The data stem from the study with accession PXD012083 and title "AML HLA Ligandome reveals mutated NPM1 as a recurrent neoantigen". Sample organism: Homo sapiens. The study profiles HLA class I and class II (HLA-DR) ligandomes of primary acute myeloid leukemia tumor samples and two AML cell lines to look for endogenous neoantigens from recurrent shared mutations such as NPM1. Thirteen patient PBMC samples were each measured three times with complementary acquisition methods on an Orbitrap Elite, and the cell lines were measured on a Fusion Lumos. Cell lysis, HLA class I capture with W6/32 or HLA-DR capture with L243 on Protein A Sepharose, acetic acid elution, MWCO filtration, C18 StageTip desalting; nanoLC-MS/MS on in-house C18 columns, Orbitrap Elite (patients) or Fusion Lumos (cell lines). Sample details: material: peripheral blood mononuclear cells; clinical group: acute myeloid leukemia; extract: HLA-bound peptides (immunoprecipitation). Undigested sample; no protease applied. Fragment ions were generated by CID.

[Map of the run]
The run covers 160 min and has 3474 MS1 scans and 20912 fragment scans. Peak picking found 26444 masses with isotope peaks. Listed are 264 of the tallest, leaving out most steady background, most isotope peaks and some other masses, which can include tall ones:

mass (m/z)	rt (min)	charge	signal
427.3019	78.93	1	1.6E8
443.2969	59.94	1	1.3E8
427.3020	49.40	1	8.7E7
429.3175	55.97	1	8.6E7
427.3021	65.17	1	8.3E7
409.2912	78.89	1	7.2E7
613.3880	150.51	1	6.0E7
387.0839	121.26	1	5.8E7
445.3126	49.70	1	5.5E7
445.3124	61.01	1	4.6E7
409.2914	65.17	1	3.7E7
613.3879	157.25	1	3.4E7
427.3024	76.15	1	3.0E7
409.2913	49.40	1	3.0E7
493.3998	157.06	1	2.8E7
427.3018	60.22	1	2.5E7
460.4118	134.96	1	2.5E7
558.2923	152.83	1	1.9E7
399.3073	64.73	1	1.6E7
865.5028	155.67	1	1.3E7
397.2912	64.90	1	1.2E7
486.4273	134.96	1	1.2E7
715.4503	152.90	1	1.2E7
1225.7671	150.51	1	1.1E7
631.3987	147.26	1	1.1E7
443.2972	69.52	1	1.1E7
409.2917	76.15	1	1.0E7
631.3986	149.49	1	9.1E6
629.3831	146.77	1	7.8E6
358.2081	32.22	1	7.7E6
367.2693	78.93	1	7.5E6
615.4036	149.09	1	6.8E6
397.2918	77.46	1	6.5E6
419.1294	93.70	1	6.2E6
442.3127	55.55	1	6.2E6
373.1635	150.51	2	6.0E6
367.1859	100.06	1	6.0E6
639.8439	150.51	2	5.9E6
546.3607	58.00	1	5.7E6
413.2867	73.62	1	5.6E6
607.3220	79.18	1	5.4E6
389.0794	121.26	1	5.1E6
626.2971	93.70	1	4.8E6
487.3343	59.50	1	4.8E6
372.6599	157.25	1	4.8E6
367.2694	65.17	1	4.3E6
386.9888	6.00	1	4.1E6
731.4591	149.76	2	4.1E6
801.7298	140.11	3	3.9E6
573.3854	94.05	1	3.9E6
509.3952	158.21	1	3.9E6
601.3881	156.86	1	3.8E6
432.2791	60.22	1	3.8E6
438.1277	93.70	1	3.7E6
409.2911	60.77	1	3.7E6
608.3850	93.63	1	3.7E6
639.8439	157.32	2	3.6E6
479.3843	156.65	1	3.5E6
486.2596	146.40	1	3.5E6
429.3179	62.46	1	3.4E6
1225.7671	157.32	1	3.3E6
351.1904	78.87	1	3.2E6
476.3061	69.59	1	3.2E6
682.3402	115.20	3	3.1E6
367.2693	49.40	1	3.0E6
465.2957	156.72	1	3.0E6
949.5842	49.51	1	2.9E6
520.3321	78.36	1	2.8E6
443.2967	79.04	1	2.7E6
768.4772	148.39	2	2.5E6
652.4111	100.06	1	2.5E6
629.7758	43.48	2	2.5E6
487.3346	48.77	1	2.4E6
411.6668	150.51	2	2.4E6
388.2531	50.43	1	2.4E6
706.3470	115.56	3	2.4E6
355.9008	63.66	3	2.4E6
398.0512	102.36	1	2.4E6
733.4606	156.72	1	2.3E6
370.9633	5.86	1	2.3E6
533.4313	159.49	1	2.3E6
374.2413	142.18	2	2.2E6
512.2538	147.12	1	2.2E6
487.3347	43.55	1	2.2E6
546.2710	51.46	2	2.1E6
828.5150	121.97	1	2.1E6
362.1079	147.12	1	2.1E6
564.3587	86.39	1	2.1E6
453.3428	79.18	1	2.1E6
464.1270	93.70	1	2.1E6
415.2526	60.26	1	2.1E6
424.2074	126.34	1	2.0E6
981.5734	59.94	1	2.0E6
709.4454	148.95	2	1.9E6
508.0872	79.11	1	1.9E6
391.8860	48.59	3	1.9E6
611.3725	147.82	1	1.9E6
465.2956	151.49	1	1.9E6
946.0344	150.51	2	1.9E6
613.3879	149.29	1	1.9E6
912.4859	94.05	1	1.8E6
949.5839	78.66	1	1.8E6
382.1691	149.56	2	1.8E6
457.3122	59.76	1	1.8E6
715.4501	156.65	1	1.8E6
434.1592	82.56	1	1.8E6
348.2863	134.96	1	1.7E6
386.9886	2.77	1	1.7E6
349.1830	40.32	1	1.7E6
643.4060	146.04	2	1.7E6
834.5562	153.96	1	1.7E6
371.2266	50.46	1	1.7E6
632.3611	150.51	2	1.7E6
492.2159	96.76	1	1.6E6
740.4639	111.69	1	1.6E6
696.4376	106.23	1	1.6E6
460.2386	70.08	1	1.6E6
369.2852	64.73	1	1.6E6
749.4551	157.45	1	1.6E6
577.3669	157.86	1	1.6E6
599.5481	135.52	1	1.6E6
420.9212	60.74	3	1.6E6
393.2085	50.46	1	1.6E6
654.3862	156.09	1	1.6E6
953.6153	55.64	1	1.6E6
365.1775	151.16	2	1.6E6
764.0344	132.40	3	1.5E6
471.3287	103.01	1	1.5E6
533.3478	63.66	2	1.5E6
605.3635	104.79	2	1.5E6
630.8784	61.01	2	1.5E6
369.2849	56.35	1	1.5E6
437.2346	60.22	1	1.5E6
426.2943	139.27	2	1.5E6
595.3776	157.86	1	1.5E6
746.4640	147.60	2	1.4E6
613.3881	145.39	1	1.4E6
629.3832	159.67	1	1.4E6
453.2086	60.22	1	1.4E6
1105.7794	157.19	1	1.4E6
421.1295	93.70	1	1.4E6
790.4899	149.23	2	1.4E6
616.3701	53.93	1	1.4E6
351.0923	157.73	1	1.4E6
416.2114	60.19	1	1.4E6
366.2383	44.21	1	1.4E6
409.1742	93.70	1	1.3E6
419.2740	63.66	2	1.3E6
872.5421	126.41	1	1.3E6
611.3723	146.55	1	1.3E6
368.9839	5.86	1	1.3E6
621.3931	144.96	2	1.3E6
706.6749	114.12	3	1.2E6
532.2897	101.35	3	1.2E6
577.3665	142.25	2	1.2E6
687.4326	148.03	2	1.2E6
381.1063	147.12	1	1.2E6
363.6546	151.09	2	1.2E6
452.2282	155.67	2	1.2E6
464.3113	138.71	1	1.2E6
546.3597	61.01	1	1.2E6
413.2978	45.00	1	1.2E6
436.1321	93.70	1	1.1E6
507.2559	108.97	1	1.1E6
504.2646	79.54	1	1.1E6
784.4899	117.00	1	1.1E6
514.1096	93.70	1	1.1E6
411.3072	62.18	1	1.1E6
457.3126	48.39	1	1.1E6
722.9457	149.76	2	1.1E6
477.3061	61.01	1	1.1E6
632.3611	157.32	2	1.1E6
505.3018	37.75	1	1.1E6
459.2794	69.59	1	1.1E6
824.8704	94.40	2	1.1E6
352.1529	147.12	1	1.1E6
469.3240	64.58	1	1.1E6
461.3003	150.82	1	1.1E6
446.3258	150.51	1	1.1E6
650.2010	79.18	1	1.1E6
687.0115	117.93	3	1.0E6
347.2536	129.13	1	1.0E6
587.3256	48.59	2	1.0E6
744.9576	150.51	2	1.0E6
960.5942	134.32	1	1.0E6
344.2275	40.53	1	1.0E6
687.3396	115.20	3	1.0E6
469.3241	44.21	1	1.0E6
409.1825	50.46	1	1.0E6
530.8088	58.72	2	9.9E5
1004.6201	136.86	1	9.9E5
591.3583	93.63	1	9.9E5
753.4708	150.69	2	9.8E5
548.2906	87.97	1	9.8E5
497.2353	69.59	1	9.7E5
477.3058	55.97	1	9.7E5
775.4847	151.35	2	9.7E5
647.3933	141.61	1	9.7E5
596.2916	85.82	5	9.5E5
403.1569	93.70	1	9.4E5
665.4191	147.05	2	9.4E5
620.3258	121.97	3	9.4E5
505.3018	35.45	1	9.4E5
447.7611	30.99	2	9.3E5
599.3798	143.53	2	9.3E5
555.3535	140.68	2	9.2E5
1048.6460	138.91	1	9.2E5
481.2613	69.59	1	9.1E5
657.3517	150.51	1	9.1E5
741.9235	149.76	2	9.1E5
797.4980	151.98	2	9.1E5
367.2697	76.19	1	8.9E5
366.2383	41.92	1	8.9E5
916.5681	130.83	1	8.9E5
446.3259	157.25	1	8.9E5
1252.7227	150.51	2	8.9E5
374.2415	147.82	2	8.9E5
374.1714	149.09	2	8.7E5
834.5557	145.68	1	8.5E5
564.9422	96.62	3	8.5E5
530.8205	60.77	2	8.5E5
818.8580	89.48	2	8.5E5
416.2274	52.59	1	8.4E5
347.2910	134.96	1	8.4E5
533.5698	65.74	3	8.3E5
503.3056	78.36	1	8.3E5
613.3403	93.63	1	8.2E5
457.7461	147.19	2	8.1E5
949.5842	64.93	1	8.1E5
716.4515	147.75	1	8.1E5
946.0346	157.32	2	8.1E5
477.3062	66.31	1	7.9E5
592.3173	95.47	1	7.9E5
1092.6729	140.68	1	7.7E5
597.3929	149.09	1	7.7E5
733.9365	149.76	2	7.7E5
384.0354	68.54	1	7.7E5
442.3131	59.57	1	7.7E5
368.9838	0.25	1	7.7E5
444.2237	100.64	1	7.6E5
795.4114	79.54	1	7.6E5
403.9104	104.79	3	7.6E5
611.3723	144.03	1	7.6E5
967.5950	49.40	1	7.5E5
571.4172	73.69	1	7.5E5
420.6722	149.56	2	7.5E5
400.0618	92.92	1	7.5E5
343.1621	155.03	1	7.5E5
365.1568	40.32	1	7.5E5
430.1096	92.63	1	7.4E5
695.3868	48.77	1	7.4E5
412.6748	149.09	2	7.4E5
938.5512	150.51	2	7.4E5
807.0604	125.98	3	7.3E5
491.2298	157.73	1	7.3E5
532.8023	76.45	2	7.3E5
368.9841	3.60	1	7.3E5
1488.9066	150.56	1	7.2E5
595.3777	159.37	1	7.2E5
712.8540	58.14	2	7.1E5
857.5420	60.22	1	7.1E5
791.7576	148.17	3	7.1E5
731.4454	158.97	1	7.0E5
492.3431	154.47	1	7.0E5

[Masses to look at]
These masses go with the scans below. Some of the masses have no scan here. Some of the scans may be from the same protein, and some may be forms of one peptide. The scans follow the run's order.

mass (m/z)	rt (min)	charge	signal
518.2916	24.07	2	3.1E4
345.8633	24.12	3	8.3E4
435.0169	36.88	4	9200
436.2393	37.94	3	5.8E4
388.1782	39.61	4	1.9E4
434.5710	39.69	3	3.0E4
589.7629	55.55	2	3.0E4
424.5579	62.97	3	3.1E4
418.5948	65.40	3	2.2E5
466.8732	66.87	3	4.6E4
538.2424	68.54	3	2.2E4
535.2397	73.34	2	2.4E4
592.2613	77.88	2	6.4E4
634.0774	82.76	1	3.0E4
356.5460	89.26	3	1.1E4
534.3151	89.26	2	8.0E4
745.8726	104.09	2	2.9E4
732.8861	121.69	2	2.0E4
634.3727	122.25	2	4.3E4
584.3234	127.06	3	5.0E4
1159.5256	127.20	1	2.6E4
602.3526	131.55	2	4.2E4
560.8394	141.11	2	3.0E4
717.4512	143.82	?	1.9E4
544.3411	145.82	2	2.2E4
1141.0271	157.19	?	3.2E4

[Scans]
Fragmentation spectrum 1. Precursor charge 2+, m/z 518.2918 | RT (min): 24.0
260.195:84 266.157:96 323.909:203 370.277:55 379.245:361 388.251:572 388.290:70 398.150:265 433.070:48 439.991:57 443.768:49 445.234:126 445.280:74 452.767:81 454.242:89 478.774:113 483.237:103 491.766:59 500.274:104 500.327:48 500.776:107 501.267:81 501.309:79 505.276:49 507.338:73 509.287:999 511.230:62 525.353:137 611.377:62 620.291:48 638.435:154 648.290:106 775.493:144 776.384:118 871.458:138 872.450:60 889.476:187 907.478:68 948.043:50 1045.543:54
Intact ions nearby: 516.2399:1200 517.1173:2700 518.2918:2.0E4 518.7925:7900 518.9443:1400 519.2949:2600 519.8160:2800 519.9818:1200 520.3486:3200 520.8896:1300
Peptide: MEHIHKLK
Probability correct: 0.99
Matched peaks:
260.195: y2
388.290: y3
525.353: y4
638.435: y5
775.493: y6
388.251: y6^2
452.767: y7^2
398.150: b3
511.230: b4
648.290: b5
776.384: b6
889.476: b7
445.234: b7^2
370.277: y3-H2O
507.338: y4-H2O
443.768: y7-H2O^2
871.458: b7-H2O
872.450: b7-NH3
483.237: a4
620.291: a5
509.287: precursor-H2O^2
379.245: int IHK

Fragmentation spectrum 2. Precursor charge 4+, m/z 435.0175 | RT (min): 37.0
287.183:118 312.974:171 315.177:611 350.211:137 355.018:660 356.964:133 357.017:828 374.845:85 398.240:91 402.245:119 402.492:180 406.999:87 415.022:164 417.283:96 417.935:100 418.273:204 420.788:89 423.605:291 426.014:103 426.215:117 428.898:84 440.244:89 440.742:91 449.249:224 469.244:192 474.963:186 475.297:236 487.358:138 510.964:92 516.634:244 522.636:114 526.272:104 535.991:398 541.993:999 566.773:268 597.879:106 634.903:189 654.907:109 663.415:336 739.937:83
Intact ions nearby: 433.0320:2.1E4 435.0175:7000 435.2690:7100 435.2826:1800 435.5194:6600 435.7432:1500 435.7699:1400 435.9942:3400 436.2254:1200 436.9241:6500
Peptide: RSAPGGGSKVPQKKVKL
Probability correct: 0.90
Matched peaks:
487.358: y4
420.788: y7^2
634.903: y12^2
423.605: y12^3
663.415: y13^2
474.963: y14^3
315.177: b3
526.272: b6
449.249: b10^2
535.991: b16^3
597.879: y11-NH3^2
654.907: y13-NH3^2
440.244: b10-H2O^2
287.183: a3
440.742: b10-H2O^2 13C
475.297: y14^3 13C

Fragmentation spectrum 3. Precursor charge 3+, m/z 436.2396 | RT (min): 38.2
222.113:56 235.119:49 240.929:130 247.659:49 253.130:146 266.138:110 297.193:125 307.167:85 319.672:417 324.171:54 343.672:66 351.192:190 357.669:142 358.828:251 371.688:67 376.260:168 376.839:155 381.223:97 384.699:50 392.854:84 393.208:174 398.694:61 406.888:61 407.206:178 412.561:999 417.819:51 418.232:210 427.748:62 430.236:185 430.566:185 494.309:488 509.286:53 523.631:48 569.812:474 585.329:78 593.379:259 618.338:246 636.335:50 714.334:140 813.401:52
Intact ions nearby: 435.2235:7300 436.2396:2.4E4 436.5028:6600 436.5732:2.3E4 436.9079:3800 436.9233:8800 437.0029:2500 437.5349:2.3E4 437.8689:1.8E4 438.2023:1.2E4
Peptide: APSRNGMVLKPH
Probability correct: 0.99
Matched peaks:
253.130: y2
381.223: y3
494.309: y4
247.659: y4^2
593.379: y5
297.193: y5^2
569.812: y10^2
618.338: y11^2
412.561: y11^3
714.334: b7
357.669: b7^2
813.401: b8
407.206: b8^2
235.119: y2-H2O
398.694: b8-NH3^2
430.236: precursor-H2O^3
430.566: precursor-NH3^3

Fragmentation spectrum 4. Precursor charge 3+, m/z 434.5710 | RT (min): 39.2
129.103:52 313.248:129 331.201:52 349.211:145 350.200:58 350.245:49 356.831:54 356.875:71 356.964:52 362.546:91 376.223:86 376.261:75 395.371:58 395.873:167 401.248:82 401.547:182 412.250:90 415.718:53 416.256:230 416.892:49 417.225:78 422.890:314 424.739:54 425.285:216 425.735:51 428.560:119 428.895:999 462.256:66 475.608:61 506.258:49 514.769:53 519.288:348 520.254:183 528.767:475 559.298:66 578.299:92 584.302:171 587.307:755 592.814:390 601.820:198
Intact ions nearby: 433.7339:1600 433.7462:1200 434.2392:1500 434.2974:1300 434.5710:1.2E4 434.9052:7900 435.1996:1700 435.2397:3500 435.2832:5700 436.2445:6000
Peptide: KGTANARMPEKV
Probability correct: 0.90
Matched peaks:
587.307: y11^2
350.200: b7^2
415.718: b8^2
528.767: b10^2
592.814: b11^2
578.299: y11-H2O^2
520.254: b10-NH3^2
584.302: b11-NH3^2
428.895: precursor-NH3^3

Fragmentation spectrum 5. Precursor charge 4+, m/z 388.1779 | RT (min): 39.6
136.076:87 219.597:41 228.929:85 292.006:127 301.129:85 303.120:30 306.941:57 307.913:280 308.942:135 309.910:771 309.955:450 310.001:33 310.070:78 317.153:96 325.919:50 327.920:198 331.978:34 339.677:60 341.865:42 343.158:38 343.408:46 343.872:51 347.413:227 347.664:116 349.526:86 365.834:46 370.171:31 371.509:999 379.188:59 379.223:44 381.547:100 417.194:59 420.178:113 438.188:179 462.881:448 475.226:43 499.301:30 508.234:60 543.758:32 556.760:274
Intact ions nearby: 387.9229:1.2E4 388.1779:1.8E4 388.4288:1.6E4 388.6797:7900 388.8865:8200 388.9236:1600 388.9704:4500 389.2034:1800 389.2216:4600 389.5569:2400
Peptide: YHHPQDRDRYY
Probability correct: 0.85
Not ruled out: another sequence or form [0.15]
Matched peaks:
508.234: y7^2
556.760: y8^2
371.509: y8^3
417.194: y9^3
462.881: y10^3
347.413: y10^4
301.129: b2
438.188: b3
219.597: b3^2
420.178: b3-H2O
136.076: imm. Y
347.664: y10^4 13C

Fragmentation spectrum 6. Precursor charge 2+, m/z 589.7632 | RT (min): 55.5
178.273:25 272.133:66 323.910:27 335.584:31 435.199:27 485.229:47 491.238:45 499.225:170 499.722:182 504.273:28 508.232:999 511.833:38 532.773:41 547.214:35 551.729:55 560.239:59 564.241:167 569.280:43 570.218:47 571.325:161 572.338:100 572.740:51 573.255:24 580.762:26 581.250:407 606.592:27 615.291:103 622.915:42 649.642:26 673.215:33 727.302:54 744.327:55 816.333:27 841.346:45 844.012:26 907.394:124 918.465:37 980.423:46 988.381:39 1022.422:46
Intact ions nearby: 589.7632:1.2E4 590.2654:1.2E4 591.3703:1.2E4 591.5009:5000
Peptide: RDYEYNRY
Probability correct: 0.99
Matched peaks:
615.291: y4
744.327: y5
907.394: y6
1022.422: y7
272.133: b2
435.199: b3
564.241: b4
727.302: b5
841.346: b6
499.225: b7^2
547.214: b4-NH3
980.423: b7-NH3
580.762: precursor-H2O^2
581.250: precursor-NH3^2
570.218: int YEYN
499.722: b7^2 13C

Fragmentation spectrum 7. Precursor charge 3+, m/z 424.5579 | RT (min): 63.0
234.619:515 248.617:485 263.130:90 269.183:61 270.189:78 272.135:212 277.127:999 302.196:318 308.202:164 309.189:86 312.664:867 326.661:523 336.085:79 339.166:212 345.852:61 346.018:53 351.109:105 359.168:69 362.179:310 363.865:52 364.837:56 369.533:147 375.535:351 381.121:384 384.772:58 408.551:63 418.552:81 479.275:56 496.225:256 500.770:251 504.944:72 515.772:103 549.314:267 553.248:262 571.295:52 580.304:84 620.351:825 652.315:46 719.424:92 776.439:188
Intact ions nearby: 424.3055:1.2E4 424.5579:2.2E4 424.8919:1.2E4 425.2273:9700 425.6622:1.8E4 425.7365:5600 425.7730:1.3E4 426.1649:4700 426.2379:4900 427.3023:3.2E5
Peptide: RDSHGVAQVRF
Probability correct: 0.99
Matched peaks:
549.314: y4
620.351: y5
719.424: y6
776.439: y7
500.770: y9^2
272.135: b2
359.168: b3
496.225: b4
248.617: b4^2
553.248: b5
277.127: b5^2
652.315: b6
326.661: b6^2
362.179: b7^2
418.552: precursor-H2O^3

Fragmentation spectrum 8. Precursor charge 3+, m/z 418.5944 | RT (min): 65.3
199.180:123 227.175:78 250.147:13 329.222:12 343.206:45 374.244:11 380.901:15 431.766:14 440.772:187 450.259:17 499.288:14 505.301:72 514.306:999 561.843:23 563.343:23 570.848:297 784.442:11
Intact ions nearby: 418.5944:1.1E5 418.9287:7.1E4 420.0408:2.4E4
Peptide: ILFPRKPSAPK
Probability correct: 0.90
Matched peaks:
499.288: y5
250.147: y5^2
440.772: y8^2
514.306: y9^2
343.206: y9^3
570.848: y10^2
380.901: y10^3
227.175: b2
374.244: b3
431.766: y8-H2O^2
505.301: y9-H2O^2
561.843: y10-H2O^2
199.180: a2

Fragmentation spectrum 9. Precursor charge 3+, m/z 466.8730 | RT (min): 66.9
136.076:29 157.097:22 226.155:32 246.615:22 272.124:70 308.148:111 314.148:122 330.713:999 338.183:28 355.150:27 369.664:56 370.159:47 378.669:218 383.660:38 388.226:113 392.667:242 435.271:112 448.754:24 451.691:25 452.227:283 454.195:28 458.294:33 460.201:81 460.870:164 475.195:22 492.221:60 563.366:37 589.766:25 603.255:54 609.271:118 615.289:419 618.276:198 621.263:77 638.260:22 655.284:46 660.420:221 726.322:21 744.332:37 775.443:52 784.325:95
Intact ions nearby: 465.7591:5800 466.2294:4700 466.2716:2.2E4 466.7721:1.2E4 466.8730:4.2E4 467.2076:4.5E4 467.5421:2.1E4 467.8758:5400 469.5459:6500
Compared with scan 6, this peptide measures about 220.09 Da heavier. The peaks in common include scan 6's y4 and y5. Moved by the same mass, divided by the ion's charge: scan 6's b2 to 492.221 (b4 here), b3 to 655.284 (b5 here), b4 to 784.325 (b6 here), b7^2 to 609.271 (b9^2 here).
Peptide: YGRDYEYNRY
Probability correct: 0.99
Matched peaks:
338.183: y2
452.227: y3
615.289: y4
308.148: y4^2
744.332: y5
589.766: y8^2
618.276: y9^2
492.221: b4
246.615: b4^2
655.284: b5
784.325: b6
392.667: b6^2
609.271: b9^2
726.322: y5-H2O
475.195: b4-NH3
638.260: b5-NH3
383.660: b6-H2O^2
460.870: precursor-H2O^3
136.076: imm. Y

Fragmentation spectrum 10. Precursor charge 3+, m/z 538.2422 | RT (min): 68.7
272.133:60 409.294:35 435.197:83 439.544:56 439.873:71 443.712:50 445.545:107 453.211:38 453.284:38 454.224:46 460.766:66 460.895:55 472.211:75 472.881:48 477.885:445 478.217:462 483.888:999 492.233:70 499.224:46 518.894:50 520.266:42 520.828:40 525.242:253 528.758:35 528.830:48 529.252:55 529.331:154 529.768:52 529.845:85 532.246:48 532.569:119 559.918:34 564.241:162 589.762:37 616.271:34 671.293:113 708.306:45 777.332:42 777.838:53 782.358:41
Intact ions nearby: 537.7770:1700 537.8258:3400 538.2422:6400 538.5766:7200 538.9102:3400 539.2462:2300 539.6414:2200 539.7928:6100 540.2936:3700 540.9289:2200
Against scan 6, the neutral mass is about 434.19 Da heavier. Recurring here: that scan's b2, b3, b4 and b7^2.
Peptide: RDYEYNRYRDY
Probability correct: 0.99
Matched peaks:
453.211: y3
616.271: y4
443.712: y6^2
525.242: y7^2
589.762: y8^2
671.293: y9^2
272.133: b2
435.197: b3
564.241: b4
499.224: b7^2
532.246: precursor-H2O^3
532.569: precursor-NH3^3

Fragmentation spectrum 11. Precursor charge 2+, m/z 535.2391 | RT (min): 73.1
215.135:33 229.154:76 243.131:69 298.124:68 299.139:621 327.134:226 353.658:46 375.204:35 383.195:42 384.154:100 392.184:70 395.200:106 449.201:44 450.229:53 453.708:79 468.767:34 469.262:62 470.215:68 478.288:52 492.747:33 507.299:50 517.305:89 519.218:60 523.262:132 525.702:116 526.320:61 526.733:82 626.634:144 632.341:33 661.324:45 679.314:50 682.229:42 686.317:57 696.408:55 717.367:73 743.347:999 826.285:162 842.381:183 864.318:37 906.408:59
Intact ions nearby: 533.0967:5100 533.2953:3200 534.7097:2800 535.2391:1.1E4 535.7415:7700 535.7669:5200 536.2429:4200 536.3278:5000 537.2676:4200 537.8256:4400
Peptide: YYGYQGYR
Probability correct: 0.99
Matched peaks:
395.200: y3
523.262: y4
686.317: y5
743.347: y6
906.408: y7
453.708: y7^2
327.134: b2
384.154: b3
299.139: a2

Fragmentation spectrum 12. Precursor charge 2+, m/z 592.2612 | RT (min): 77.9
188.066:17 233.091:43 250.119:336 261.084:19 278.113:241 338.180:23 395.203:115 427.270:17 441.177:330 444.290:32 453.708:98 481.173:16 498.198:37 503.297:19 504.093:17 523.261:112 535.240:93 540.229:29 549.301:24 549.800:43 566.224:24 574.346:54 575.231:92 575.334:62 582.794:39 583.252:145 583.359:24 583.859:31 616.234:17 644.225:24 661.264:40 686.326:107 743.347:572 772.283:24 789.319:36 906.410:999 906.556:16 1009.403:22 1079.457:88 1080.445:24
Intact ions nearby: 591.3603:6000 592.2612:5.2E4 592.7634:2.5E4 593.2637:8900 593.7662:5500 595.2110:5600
Relative to scan 11, this peptide measures about 114.04 Da heavier. The peaks in common include that scan's y3, y4, y5, y6, y7 and y7^2. Moved by the same mass: scan 11's b2 to 441.177 (b3 here), b3 to 498.198 (b4 here).
Peptide: NYYGYQGYR
Probability correct: 0.99
Matched peaks:
338.180: y2
395.203: y3
523.261: y4
686.326: y5
743.347: y6
906.410: y7
453.708: y7^2
535.240: y8^2
278.113: b2
441.177: b3
498.198: b4
661.264: b5
789.319: b6
1009.403: b8
261.084: b2-NH3
481.173: b4-NH3
250.119: a2
583.252: precursor-H2O^2

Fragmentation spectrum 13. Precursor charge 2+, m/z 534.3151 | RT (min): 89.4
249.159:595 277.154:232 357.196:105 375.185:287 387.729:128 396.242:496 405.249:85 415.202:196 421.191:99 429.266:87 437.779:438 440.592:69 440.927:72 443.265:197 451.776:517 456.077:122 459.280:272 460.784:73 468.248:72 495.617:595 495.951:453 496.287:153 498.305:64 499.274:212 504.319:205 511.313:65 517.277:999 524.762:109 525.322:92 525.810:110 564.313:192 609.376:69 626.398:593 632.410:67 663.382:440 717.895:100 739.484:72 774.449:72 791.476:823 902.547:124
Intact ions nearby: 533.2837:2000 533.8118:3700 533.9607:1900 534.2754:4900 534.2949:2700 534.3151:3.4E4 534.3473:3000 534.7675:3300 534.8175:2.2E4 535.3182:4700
Peptide: YLKVKGNVF
Probability correct: 0.99
Matched peaks:
564.313: y5
663.382: y6
791.476: y7
396.242: y7^2
277.154: b2
405.249: b3
504.319: b4
632.410: b5
902.547: b8
451.776: b8^2
774.449: y7-NH3
387.729: y7-NH3^2
443.265: b8-NH3^2
249.159: a2

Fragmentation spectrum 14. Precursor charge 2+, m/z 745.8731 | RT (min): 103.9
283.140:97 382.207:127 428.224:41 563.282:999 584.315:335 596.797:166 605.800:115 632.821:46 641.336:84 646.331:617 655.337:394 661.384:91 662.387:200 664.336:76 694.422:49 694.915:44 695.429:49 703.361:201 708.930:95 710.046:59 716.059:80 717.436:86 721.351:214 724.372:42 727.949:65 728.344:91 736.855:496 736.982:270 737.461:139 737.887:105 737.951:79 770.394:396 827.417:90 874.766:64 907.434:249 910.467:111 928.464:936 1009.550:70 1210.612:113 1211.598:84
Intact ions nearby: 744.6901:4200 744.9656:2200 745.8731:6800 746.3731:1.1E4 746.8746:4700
Peptide: GGAGGKGVWGTPGQVY
Probability correct: 0.90
Matched peaks:
563.282: y5
664.336: y6
721.351: y7
907.434: y8
428.224: b6
584.315: b8
770.394: b9
827.417: b10
928.464: b11
605.800: b14^2
655.337: b15^2
596.797: b14-H2O^2
283.140: int PGQ
382.207: int PGQV

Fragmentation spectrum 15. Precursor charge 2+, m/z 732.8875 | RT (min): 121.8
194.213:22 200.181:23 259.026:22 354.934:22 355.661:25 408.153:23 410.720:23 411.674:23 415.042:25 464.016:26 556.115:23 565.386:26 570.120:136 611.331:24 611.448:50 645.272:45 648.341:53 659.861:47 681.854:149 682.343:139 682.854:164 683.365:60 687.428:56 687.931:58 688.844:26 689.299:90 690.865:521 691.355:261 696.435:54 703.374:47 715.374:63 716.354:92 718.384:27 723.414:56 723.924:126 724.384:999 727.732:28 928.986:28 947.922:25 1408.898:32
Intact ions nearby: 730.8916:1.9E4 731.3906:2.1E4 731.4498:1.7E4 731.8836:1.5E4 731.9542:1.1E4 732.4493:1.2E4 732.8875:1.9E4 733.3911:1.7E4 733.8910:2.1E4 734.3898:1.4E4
Peptide: no confident match

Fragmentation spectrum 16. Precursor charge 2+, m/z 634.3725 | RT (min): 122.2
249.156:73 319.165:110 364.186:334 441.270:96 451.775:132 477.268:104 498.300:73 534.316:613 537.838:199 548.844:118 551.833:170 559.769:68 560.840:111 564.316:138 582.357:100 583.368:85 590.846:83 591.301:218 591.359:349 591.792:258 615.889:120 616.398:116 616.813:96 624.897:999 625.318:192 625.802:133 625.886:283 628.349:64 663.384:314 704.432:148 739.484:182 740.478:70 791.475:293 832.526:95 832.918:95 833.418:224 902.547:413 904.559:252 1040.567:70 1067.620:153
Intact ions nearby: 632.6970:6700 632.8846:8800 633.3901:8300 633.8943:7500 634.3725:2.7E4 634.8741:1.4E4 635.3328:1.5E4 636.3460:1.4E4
Compared with scan 13, the neutral mass is about 200.11 Da heavier. The peaks in common include that scan's y5, y6 and y7. Moved by the same mass, divided by the ion's charge: scan 13's b2 to 477.268 (b4 here), b4 to 704.432 (b6 here), b5 to 832.526 (b7 here), b8^2 to 551.833 (b10^2 here).
Peptide: SLYLKVKGNVF
Probability correct: 0.99
Matched peaks:
564.316: y5
663.384: y6
791.475: y7
904.559: y8
1067.620: y9
534.316: y9^2
364.186: b3
477.268: b4
704.432: b6
832.526: b7
551.833: b10^2

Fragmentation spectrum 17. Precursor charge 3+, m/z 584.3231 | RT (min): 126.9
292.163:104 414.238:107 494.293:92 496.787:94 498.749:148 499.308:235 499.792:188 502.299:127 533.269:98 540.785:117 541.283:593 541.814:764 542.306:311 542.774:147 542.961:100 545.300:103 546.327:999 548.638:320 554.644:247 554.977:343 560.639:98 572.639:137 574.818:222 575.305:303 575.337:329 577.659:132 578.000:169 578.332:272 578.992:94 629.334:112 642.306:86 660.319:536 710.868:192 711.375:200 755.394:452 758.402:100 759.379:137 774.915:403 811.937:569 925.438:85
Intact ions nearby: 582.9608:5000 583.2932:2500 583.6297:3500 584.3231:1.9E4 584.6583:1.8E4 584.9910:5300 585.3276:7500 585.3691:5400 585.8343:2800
Peptide: KLTSDDVKEQIYKLA
Probability correct: 0.99
Matched peaks:
494.293: y4
496.787: y8^2
546.327: y9^2
755.394: y13^2
811.937: y14^2
545.300: b5
660.319: b6
759.379: b7
629.334: b11^2
710.868: b12^2
774.915: b13^2
642.306: b6-H2O
578.332: precursor-H2O^3
292.163: int YK
711.375: b12^2 13C

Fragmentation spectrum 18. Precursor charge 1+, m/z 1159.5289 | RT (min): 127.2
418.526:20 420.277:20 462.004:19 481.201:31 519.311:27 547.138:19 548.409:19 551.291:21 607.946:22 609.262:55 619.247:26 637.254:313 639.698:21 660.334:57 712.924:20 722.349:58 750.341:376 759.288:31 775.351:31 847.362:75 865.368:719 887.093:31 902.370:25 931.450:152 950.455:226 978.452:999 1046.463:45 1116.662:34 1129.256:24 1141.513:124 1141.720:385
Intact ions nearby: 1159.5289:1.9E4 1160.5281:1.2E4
Peptide: [Acetyl]-ADGVDHIDIY
Probability correct: 0.99
Matched peaks:
660.334: y5
931.450: y8
637.254: b6
750.341: b7
865.368: b8
978.452: b9
619.247: b6-H2O
847.362: b8-H2O
609.262: a6
722.349: a7
950.455: a9
1141.513: precursor-H2O
481.201: int DHID

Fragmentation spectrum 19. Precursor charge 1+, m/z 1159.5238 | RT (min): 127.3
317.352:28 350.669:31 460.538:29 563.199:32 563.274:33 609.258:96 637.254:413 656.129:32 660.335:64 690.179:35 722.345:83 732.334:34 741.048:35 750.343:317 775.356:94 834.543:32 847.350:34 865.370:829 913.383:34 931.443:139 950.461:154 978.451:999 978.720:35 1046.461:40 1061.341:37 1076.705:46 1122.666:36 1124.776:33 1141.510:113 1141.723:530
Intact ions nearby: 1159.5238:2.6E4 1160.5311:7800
Same precursor as scan 18 and at about the same time. Recurring here: scan 18's b6, b7, b8, b9, y5 and y8.
Peptide: [Acetyl]-ADGVDHIDIY
Probability correct: 0.99
Matched peaks:
660.335: y5
775.356: y6
931.443: y8
1046.461: y9
637.254: b6
750.343: b7
865.370: b8
978.451: b9
732.334: b7-H2O
847.350: b8-H2O
609.258: a6
722.345: a7
950.461: a9
1141.510: precursor-H2O

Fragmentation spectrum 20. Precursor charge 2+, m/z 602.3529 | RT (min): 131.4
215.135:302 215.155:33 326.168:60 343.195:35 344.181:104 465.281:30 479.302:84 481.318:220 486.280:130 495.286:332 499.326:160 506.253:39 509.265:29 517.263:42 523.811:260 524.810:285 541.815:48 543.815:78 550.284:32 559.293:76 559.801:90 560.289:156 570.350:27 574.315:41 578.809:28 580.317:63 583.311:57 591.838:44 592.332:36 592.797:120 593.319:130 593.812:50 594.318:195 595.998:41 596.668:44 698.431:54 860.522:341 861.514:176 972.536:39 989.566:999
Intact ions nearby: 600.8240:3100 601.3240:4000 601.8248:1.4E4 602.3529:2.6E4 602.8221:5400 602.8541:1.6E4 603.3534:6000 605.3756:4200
Peptide: TLQYKLLEPV
Probability correct: 0.99
Matched peaks:
344.181: y3
570.350: y5
698.431: y6
861.514: y7
215.135: b2
343.195: b3
506.253: b4
860.522: b7
989.566: b8
495.286: b8^2
543.815: b9^2
326.168: b3-NH3
972.536: b8-NH3
486.280: b8-H2O^2

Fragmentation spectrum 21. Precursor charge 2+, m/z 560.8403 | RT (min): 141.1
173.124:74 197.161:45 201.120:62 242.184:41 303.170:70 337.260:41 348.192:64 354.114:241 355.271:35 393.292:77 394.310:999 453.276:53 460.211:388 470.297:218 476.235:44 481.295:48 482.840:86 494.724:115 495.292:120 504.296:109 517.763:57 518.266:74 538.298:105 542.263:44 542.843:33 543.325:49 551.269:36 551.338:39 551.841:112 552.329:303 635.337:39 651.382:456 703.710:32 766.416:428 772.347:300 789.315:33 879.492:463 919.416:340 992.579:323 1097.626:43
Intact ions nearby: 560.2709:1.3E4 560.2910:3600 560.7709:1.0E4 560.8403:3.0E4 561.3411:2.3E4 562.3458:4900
Peptide: KLLDIRSYL
Probability correct: 0.98
Matched peaks:
538.298: y4
651.382: y5
766.416: y6
879.492: y7
992.579: y8
242.184: b2
355.271: b3
470.297: b4
495.292: b8^2
337.260: b3-H2O
453.276: b4-NH3
552.329: precursor-NH3^2

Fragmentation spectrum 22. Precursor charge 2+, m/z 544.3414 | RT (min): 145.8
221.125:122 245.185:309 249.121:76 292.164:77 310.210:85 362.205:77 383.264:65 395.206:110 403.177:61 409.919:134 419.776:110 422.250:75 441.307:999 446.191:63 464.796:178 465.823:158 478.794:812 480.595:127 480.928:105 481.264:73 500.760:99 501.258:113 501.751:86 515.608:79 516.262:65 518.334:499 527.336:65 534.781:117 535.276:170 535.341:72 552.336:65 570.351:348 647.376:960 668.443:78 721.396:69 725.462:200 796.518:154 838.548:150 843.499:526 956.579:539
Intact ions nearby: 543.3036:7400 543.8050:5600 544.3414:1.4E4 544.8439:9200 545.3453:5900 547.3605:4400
Peptide: YKLLEPVLL
Probability correct: 0.99
Matched peaks:
245.185: y2
441.307: y4
570.351: y5
796.518: y7
292.164: b2
518.334: b4
647.376: b5
843.499: b7
422.250: b7^2
956.579: b8
478.794: b8^2
552.336: y5-H2O
535.341: precursor-H2O^2
310.210: int PVL

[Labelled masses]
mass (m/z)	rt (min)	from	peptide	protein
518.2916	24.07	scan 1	MEHIHKLK	RPL19
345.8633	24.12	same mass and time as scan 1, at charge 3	MEHIHKLK	RPL19
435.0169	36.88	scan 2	RSAPGGGSKVPQKKVKL	NPM1
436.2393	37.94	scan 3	APSRNGMVLKPH	RPL13
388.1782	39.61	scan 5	YHHPQDRDRYY	HNRNPUL2
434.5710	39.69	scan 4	KGTANARMPEKV	RPL19
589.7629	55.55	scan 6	RDYEYNRY	HNRNPUL2
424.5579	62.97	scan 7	RDSHGVAQVRF	RPS13
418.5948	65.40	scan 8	ILFPRKPSAPK	RPL13
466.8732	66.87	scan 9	YGRDYEYNRY	HNRNPUL2
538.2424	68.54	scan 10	RDYEYNRYRDY	HNRNPUL2
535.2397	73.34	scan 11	YYGYQGYR	HNRNPUL2
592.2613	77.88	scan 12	NYYGYQGYR	HNRNPUL2
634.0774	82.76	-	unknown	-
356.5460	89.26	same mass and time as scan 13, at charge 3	YLKVKGNVF	RPL19
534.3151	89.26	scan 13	YLKVKGNVF	RPL19
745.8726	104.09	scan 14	GGAGGKGVWGTPGQVY	PDCD4
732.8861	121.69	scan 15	unknown	-
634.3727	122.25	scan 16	SLYLKVKGNVF	RPL19
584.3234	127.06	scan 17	KLTSDDVKEQIYKLA	RPS13
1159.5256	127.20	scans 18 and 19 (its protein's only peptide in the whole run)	[Acetyl]-ADGVDHIDIY	CPSF6 (rests on one peptide)
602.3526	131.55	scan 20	TLQYKLLEPV	RPS16
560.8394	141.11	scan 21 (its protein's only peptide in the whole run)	KLLDIRSYL	PSMD7 (rests on one peptide)
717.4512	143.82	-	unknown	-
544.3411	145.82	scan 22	YKLLEPVLL	RPS16
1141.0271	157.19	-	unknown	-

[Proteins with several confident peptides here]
- Scans 1, 4, 13 and 16: 4 peptides of Large ribosomal subunit protein eL19 (RPL19, P84098). These scans cover residues 82-93, 122-132 and 139-146 of its 196 residues.
- Scans 3 and 8: 2 peptides of Large ribosomal subunit protein eL13 (RPL13, P26373). These scans cover residues 2-13 and 125-135 of its 211 residues.
- Scans 5, 6, 9, 10, 11 and 12: 6 peptides of Heterogeneous nuclear ribonucleoprotein U-like protein 2 (HNRNPUL2, Q1KMD3). These scans cover residues 702-714, 727-737 and 739-747 of its 747 residues.
- Scans 7 and 17: 2 peptides of Small ribosomal subunit protein uS15 (RPS13, P62277). These scans cover residues 27-41 and 55-65 of its 151 residues.
- Scans 20 and 22: 2 peptides of Small ribosomal subunit protein uS9 (RPS16, P62249). These scans cover residues 46-57 of its 146 residues.